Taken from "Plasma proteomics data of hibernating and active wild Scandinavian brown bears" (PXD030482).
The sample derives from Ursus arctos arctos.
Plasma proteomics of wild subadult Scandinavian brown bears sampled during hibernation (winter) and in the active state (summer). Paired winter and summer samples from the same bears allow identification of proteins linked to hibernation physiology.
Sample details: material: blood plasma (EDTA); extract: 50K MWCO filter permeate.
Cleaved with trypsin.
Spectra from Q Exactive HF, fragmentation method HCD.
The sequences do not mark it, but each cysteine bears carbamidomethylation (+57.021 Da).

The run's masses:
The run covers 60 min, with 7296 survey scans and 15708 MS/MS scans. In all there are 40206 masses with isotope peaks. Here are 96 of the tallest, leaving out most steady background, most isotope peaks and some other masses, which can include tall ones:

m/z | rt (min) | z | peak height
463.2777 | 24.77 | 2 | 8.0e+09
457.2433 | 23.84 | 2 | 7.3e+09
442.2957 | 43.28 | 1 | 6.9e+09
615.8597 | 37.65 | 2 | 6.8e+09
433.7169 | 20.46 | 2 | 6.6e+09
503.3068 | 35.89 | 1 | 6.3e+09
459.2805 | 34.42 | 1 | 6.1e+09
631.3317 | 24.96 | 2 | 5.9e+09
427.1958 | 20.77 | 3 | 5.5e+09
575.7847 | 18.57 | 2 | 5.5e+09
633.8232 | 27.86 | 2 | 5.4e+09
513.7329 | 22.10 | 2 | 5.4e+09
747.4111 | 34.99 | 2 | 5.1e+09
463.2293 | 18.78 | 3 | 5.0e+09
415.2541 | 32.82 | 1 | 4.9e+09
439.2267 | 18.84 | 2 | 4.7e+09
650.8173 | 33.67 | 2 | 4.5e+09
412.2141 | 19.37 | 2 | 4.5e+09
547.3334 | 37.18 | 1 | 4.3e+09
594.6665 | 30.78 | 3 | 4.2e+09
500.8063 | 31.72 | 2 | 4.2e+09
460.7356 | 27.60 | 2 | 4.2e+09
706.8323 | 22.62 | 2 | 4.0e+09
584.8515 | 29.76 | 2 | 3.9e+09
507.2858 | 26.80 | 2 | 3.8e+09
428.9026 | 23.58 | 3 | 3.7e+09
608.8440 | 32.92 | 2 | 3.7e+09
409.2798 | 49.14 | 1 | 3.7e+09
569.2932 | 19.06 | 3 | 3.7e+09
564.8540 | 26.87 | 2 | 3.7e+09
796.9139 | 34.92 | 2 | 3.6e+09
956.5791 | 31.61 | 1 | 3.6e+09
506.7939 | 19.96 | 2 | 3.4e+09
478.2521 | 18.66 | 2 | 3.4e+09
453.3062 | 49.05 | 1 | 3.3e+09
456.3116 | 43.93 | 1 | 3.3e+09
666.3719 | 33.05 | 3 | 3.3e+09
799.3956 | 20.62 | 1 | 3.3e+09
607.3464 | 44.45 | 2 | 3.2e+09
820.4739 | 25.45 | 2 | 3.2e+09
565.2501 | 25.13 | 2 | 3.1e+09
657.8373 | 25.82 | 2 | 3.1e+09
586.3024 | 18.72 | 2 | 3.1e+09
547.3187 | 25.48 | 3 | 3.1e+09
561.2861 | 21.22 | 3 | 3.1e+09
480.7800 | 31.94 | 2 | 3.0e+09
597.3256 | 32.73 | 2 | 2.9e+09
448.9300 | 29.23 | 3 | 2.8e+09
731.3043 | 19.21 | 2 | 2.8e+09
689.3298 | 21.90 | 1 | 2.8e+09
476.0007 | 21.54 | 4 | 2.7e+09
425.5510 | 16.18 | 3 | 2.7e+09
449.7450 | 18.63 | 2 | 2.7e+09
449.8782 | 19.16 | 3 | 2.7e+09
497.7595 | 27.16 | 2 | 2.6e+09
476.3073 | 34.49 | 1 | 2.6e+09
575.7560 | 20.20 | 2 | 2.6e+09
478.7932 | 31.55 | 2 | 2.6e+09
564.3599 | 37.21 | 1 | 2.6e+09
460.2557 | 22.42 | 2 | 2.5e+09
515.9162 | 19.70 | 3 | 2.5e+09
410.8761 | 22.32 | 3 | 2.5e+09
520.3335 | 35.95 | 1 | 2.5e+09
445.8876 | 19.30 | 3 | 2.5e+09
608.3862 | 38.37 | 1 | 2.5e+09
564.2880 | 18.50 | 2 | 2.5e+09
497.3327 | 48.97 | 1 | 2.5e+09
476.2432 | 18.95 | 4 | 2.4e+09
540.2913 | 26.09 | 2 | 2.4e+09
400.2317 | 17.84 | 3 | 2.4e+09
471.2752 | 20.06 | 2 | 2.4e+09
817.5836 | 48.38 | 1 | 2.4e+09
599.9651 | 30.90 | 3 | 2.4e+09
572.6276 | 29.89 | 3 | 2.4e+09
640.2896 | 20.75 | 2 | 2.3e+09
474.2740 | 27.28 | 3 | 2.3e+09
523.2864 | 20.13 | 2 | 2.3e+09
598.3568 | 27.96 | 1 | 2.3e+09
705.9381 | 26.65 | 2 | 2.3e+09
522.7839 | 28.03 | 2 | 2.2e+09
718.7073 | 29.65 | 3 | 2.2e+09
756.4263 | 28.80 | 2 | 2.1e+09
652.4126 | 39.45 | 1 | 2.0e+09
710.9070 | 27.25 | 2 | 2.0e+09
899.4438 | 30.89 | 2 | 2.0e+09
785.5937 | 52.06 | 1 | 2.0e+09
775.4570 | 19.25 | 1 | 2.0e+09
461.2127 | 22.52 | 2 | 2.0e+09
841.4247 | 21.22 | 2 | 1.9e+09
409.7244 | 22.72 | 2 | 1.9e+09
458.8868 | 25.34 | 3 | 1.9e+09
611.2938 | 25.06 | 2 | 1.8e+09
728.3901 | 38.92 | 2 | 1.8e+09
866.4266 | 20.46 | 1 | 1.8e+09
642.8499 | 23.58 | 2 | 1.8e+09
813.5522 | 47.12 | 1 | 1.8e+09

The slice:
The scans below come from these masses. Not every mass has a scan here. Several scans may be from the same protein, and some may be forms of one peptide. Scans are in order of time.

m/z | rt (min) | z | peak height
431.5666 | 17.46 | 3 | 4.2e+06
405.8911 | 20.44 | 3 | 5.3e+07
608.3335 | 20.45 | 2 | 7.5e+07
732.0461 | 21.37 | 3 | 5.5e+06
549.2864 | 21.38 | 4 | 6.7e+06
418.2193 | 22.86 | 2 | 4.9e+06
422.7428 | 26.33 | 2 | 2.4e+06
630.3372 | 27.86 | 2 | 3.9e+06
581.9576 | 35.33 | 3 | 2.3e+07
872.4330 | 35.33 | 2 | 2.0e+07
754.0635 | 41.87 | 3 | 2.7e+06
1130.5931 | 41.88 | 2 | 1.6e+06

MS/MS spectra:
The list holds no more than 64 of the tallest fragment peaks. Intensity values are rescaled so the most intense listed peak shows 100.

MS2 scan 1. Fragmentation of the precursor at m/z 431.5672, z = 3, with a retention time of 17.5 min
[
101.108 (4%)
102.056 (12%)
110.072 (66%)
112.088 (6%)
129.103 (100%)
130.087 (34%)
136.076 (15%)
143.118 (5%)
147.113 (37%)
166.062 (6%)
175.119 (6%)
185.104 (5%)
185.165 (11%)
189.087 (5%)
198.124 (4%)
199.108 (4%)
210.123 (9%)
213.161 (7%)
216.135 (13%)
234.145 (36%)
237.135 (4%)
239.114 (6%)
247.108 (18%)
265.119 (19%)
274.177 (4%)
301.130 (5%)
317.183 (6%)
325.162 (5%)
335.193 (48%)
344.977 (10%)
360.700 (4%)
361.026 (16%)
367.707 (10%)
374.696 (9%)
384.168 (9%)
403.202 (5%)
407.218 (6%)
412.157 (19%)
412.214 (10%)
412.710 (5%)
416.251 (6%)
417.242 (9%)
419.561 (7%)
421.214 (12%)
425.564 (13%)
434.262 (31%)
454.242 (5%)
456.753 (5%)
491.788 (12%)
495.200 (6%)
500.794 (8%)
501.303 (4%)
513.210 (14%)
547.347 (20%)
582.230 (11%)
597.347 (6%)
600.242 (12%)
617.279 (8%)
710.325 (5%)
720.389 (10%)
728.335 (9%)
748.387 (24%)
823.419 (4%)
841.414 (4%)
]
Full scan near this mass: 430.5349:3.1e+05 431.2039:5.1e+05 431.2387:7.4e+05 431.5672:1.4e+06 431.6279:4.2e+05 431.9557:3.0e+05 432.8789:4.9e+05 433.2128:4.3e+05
What it could be:
- EYHTSKLVTSK, probability 0.99
Source protein: Fibrinogen alpha chain (A0A452RFM8, Ursus americanus)
Peak labels: 101.108 imm K, 102.056 a_1, 110.072 imm H, 129.103 y_1-H2O, 130.087 y_1-NH3, 136.076 imm Y, 147.113 y_1, 185.165 LV-CO internal, 189.087 TS internal, 213.161 LV internal, 216.135 y_2-H2O, 234.145 y_2, 239.114 HT internal, 265.119 a_2, 274.177 y_5 2+, 301.130 YH internal, 317.183 y_3-H2O, 335.193 y_3, 416.251 y_4-H2O, 421.214 b_7-H2O 2+, 425.564 precursor-H2O 3+, 434.262 y_4, 454.242 HTSK internal, 491.788 y_9-H2O 2+, 500.794 y_9 2+, 513.210 b_4-H2O, 547.347 y_5, 600.242 b_5-H2O, 728.335 b_6-H2O, 841.414 b_7-H2O

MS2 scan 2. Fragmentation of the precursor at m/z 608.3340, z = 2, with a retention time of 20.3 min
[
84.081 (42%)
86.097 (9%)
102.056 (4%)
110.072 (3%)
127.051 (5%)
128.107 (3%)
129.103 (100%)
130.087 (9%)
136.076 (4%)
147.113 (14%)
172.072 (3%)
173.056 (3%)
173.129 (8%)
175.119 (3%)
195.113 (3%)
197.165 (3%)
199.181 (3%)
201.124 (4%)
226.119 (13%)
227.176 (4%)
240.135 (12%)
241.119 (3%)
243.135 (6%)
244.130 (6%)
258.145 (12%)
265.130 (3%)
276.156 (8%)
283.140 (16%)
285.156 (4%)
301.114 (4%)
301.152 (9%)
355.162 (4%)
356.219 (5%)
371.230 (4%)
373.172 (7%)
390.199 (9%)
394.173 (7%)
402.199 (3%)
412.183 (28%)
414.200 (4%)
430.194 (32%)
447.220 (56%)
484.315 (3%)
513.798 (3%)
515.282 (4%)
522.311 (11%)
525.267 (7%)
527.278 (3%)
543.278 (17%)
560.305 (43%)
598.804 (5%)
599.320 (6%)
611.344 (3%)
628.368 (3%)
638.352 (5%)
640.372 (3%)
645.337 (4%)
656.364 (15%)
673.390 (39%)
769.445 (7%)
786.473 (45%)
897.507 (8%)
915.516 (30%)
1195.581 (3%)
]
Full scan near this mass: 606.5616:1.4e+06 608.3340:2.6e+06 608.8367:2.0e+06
What it could be:
- GDKELLIGNEK, probability 0.99
Source protein: Fibrinogen alpha chain (A0A452RFM8, Ursus americanus)
Peak labels: 84.081 imm K-NH3, 86.097 imm L/I, 102.056 imm E, 129.103 y_1-H2O, 130.087 y_1-NH3, 147.113 y_1, 172.072 GN internal, 173.056 b_2, 199.181 LL-CO internal, 227.176 LL internal, 243.135 EL internal, 244.130 DK internal, 258.145 y_2-H2O, 276.156 y_2, 283.140 b_3-H2O, 285.156 IGN internal, 301.114 GNE internal, 301.152 b_3, 356.219 ELL internal, 371.230 KEL internal, 373.172 y_3-NH3, 390.199 y_3, 402.199 a_4, 412.183 b_4-H2O, 414.200 IGNE internal, 430.194 b_4, 447.220 y_4, 484.315 KELL internal, 513.798 y_9-NH3 2+, 515.282 a_5, 522.311 y_9 2+, 525.267 b_5-H2O, 543.278 b_5, 560.305 y_5, 628.368 a_6, 638.352 b_6-H2O, 656.364 b_6, 673.390 y_6, 769.445 b_7, 786.473 y_7, 897.507 y_8-H2O, 915.516 y_8

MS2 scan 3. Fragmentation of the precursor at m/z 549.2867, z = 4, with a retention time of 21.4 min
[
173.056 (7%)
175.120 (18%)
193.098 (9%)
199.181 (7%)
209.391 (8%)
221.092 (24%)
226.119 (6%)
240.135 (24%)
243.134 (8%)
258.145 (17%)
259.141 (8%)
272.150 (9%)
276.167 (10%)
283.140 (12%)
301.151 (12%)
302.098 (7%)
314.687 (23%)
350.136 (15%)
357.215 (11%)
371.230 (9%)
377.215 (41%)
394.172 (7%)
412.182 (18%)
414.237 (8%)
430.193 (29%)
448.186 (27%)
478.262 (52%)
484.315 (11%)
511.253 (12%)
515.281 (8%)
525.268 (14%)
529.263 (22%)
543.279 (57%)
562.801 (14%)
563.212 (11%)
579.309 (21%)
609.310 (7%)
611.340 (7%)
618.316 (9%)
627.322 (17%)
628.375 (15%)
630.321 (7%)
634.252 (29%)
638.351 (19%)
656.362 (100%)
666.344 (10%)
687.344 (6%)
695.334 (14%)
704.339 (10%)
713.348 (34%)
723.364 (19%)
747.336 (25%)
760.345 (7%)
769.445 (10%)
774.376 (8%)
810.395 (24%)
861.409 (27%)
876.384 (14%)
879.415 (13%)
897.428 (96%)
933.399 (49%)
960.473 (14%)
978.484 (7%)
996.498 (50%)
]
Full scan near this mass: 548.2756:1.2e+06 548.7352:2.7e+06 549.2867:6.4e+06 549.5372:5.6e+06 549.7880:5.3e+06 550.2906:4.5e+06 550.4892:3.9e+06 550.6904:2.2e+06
Compared with scan 2, this peptide measures about 978.46 Da heavier. Recurring here: scan 2's b_2, b_3, b_4, b_5, b_6 and b_7.
What it could be:
- GDKELLIGN[+0.9840]EKVSSGSTTTTR, probability 0.95
Source protein: Fibrinogen alpha chain (A0A452RFM8, Ursus americanus)
Peak labels: 173.056 b_2, 175.120 y_1, 240.135 KE-H2O internal, 243.134 EL internal, 258.145 KE internal, 259.141 y_2-NH3, 276.167 y_2, 283.140 b_3-H2O, 301.151 b_3, 302.098 GN[+0.9840]E internal, 357.215 EKV internal, 371.230 KEL internal, 377.215 y_3, 412.182 b_4-H2O, 430.193 b_4, 478.262 y_4, 484.315 KELL internal, 515.281 a_5, 525.268 b_5-H2O, 543.279 b_5, 562.801 y_11 2+, 579.309 y_5, 618.316 y_12-H2O 2+, 627.322 y_12 2+, 638.351 b_6-H2O, 656.362 b_6, 666.344 y_6, 704.339 y_14-H2O 2+, 713.348 y_14 2+, 723.364 y_7, 769.445 b_7, 810.395 y_8, 879.415 y_9-H2O, 897.428 y_9, 978.484 y_10-H2O, 996.498 y_10

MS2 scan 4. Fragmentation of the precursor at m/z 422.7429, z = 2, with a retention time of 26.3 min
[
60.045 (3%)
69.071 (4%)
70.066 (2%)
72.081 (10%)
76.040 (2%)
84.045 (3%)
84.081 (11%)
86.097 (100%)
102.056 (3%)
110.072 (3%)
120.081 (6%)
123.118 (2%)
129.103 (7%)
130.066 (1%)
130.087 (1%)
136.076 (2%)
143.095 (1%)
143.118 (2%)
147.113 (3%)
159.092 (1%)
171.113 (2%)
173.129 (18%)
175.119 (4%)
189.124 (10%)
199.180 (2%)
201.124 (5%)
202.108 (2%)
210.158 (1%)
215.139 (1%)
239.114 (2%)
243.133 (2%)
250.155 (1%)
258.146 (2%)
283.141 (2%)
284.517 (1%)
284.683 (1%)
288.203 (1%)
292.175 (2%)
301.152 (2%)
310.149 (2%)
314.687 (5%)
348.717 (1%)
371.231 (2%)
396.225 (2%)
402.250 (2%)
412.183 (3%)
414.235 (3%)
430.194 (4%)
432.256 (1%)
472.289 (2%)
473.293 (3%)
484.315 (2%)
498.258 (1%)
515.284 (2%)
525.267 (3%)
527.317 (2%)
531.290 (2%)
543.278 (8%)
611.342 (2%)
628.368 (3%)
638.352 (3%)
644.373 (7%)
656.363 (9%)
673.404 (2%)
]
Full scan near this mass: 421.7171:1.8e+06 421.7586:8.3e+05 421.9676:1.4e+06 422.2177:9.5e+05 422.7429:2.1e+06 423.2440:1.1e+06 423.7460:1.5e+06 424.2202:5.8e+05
Against scan 2, the neutral mass is about 371.18 Da lighter. Shared peaks include scan 2's b_3, b_4, b_5 and b_6. Shifted by that mass: scan 2's y_4 to 76.040 (y_1 here), y_5 to 189.124 (y_2 here).
What it could be:
- GDKELLIG, probability 0.95
Source protein: Fibrinogen alpha chain (A0A452RFM8, Ursus americanus)
Peak labels: 76.040 y_1, 84.045 imm E-H2O, 84.081 imm K-NH3, 86.097 imm L/I, 102.056 imm E, 171.113 y_2-H2O, 189.124 y_2, 215.139 EL-CO internal, 243.133 EL internal, 258.146 KE internal, 283.141 b_3-H2O, 301.152 b_3, 371.231 KEL internal, 412.183 b_4-H2O, 414.235 precursor-NH3 2+, 430.194 b_4, 484.315 KELL internal, 515.284 a_5, 525.267 b_5-H2O, 543.278 b_5, 628.368 a_6, 638.352 b_6-H2O, 656.363 b_6

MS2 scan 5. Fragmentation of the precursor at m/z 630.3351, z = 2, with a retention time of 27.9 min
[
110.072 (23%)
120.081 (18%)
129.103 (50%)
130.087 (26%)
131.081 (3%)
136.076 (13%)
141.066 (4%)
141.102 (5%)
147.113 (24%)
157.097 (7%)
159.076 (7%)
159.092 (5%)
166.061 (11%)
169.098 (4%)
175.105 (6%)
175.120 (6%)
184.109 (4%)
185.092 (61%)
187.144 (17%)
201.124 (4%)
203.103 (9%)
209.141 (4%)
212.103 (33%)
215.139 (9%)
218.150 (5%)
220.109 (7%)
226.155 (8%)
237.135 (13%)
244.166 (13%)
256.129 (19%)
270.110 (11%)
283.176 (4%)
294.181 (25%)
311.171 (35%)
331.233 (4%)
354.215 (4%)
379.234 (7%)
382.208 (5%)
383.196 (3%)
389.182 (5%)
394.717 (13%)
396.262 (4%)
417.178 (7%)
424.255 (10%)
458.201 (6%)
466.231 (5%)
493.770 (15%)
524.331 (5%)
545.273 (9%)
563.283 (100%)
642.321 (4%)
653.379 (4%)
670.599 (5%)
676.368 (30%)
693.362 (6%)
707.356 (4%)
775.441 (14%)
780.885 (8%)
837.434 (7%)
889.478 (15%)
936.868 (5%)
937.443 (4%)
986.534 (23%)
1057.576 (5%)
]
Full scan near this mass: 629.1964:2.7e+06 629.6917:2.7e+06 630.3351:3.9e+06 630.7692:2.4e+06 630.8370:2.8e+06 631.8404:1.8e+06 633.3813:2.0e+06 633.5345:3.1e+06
What it could be:
- TTAPNVLPGDFK, probability 0.99
Source protein: Fibrinogen alpha chain (A0A452RFM8, Ursus americanus)
Peak labels: 120.081 imm F, 129.103 y_1-H2O, 130.087 y_1-NH3, 141.102 AP-CO internal, 147.113 y_1, 169.098 AP internal, 184.109 PN-CO internal, 185.092 b_2-H2O, 203.103 b_2, 212.103 PN internal, 256.129 b_3-H2O, 270.110 PGD internal, 294.181 y_2, 311.171 PNV internal, 382.208 APNV internal, 383.196 LPGD internal, 417.178 PGDF internal, 424.255 PNVL internal, 466.231 y_4, 493.770 y_9 2+, 545.273 y_5-H2O, 563.283 y_5, 676.368 y_6, 775.441 y_7, 889.478 y_8, 986.534 y_9, 1057.576 y_10

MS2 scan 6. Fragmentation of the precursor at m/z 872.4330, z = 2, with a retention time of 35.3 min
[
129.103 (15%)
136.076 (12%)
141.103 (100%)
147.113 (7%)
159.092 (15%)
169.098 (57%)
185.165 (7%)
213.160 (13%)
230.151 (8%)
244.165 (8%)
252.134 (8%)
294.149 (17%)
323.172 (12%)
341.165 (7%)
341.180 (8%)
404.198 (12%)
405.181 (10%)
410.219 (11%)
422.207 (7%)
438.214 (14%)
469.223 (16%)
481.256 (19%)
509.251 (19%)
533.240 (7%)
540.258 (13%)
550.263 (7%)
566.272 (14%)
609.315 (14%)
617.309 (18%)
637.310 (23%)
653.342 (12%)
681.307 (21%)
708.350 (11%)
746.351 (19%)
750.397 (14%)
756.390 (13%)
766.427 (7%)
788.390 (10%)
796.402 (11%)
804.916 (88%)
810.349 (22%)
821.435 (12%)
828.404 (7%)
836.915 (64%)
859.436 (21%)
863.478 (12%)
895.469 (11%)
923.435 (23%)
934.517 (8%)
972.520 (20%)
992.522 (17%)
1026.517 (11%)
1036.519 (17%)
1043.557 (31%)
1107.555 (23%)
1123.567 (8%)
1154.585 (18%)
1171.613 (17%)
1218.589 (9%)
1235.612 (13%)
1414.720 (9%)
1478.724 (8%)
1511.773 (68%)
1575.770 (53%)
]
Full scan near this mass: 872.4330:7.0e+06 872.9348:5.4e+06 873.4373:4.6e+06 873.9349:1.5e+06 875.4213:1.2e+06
What it could be:
- APPGWQALLEMQQM[+15.9949]K, probability 0.99
Source protein: Fibrinogen alpha chain (A0A452RFM8, Ursus americanus)
Peak labels: 129.103 y_1-H2O, 141.103 a_2, 147.113 y_1, 159.092 imm W, 169.098 b_2, 230.151 y_2-CH4SO, 252.134 PPG internal, 294.149 y_2, 323.172 b_4, 404.198 y_3-H2O, 405.181 y_3-NH3, 422.207 y_3, 438.214 PPGW internal, 469.223 PGWQ internal, 481.256 a_5, 509.251 b_5, 533.240 y_4-NH3, 540.258 PGWQA internal, 550.263 y_4, 566.272 PPGWQ internal, 609.315 a_6, 617.309 y_5-CH4SO, 637.310 b_6, 653.342 PGWQAL internal, 681.307 y_5, 708.350 b_7, 746.351 y_6-CH4SO, 756.390 y_13-CH4SO 2+, 788.390 y_13 2+, 804.916 y_14-CH4SO 2+, 810.349 y_6, 821.435 b_8, 828.404 y_14-NH3 2+, 836.915 y_14 2+, 859.436 y_7-CH4SO, 923.435 y_7, 934.517 b_9, 972.520 y_8-CH4SO, 1036.519 y_8, 1043.557 y_9-CH4SO, 1107.555 y_9, 1171.613 y_10-CH4SO, 1218.589 y_10-NH3, 1235.612 y_10, 1414.720 y_12-CH4SO, 1478.724 y_12, 1511.773 y_13-CH4SO, 1575.770 y_13

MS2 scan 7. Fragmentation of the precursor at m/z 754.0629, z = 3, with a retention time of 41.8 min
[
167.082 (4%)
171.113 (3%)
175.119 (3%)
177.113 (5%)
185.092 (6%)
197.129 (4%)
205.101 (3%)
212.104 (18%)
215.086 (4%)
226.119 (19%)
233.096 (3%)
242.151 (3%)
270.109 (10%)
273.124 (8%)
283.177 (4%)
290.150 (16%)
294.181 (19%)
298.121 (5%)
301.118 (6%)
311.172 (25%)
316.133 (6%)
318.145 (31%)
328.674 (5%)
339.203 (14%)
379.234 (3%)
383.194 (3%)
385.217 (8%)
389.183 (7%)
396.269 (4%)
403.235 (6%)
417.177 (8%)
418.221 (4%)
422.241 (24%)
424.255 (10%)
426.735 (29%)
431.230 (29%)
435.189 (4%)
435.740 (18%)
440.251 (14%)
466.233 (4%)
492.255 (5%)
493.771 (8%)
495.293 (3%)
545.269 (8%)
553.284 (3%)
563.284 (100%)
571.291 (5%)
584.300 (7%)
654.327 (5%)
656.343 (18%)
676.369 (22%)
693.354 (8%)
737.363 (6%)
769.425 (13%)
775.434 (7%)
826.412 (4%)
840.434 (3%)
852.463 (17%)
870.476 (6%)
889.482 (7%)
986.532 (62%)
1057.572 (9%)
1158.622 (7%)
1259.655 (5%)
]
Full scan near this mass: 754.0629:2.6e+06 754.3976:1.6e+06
Relative to scan 5, this peptide measures about 1000.51 Da heavier. Shared peaks include that scan's y_4, y_5, y_6, y_7, y_8, y_9, y_9 2+ and y_10.
What it could be:
- [+26.0157]-QYLPQLTMTTAPNVLPGDFK, probability 0.90
Source protein: Fibrinogen alpha chain (A0A452RFM8, Ursus americanus)
Peak labels: 205.101 TM-CO internal, 212.104 PN internal, 215.086 TM-H2O internal, 226.119 PQ internal, 233.096 TM internal, 242.151 QL internal, 270.109 PGD internal, 290.150 a_2, 294.181 y_2, 301.118 b_2-NH3, 311.172 PNV internal, 318.145 b_2, 339.203 LPQ internal, 383.194 LPGD internal, 403.235 a_3, 417.177 PGDF internal, 424.255 PNVL internal, 431.230 b_3, 435.189 TMTT internal, 440.251 PQLT internal, 466.233 y_4, 493.771 y_9 2+, 545.269 y_5-H2O, 563.284 y_5, 571.291 PQLTM internal, 656.343 b_5, 676.369 y_6, 769.425 b_6, 775.434 y_7, 852.463 b_7-H2O, 870.476 b_7, 889.482 y_8, 986.532 y_9, 1057.572 y_10, 1158.622 y_11, 1259.655 y_12

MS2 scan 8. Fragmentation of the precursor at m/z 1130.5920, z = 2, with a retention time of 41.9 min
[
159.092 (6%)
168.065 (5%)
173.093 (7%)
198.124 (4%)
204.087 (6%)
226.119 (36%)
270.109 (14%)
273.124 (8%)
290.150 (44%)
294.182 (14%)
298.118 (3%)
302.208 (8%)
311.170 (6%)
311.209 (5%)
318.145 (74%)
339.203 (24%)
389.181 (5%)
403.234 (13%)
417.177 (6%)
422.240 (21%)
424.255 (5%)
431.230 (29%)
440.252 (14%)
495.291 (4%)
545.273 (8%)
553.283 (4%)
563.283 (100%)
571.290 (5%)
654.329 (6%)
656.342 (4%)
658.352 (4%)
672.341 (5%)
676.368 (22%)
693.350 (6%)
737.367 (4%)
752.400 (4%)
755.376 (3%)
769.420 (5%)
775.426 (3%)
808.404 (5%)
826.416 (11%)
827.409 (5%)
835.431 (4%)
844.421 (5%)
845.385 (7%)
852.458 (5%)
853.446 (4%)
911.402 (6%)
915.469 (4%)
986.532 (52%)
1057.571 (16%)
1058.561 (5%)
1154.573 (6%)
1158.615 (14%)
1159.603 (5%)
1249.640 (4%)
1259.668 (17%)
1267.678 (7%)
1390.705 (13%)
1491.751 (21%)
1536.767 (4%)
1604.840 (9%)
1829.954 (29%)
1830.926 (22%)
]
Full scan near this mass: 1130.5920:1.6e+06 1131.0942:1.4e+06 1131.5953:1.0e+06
Same neutral mass as scan 7, at another charge and at about the same time. The peaks in common include scan 7's y_2, y_5, y_6, y_7, y_9, y_10, y_11 and y_12.
What it could be:
- [+26.0157]-QYLPQLTMTTAPNVLPGDFK, probability 0.90
Source protein: Fibrinogen alpha chain (A0A452RFM8, Ursus americanus)
Peak labels: 173.093 TA internal, 198.124 PQ-CO internal, 226.119 PQ internal, 270.109 PGD internal, 290.150 a_2, 294.182 y_2, 311.170 PNV internal, 318.145 b_2, 339.203 LPQ internal, 403.234 a_3, 417.177 PGDF internal, 424.255 PNVL internal, 431.230 b_3, 440.252 PQLT internal, 545.273 y_5-H2O, 563.283 y_5, 571.290 PQLTM internal, 656.342 b_5, 658.352 y_6-H2O, 672.341 PQLTMT internal, 676.368 y_6, 737.367 y_14-H2O 2+, 752.400 b_6-NH3, 769.420 b_6, 775.426 y_7, 852.458 b_7-H2O, 853.446 b_7-NH3, 915.469 y_17 2+, 986.532 y_9, 1057.571 y_10, 1158.615 y_11, 1259.668 y_12, 1390.705 y_13, 1491.751 y_14, 1604.840 y_15, 1829.954 y_17

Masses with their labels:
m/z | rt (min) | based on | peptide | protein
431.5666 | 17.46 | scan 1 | EYHTSKLVTSK | Fibrinogen alpha chain (A0A452RFM8)
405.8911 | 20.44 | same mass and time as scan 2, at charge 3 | GDKELLIGNEK | Fibrinogen alpha chain (A0A452RFM8)
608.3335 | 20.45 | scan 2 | GDKELLIGNEK | Fibrinogen alpha chain (A0A452RFM8)
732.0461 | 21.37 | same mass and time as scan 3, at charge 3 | GDKELLIGN[+0.9840]EKVSSGSTTTTR | Fibrinogen alpha chain (A0A452RFM8)
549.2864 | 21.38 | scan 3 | GDKELLIGN[+0.9840]EKVSSGSTTTTR | Fibrinogen alpha chain (A0A452RFM8)
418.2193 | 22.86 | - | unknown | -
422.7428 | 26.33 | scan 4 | GDKELLIG | Fibrinogen alpha chain (A0A452RFM8)
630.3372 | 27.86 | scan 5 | TTAPNVLPGDFK | Fibrinogen alpha chain (A0A452RFM8)
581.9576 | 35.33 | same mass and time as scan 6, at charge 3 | APPGWQALLEMQQM[+15.9949]K | Fibrinogen alpha chain (A0A452RFM8)
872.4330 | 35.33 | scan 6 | APPGWQALLEMQQM[+15.9949]K | Fibrinogen alpha chain (A0A452RFM8)
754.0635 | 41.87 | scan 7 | [+26.0157]-QYLPQLTMTTAPNVLPGDFK | Fibrinogen alpha chain (A0A452RFM8)
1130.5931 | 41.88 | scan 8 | [+26.0157]-QYLPQLTMTTAPNVLPGDFK | Fibrinogen alpha chain (A0A452RFM8)

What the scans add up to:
- Scans 1, 2, 3, 4, 5, 6, 7 and 8: 7 peptides of Fibrinogen alpha chain (A0A452RFM8, Ursus americanus). These scans cover residues 219-238, 244-258 and 627-658 of its 1064 residues.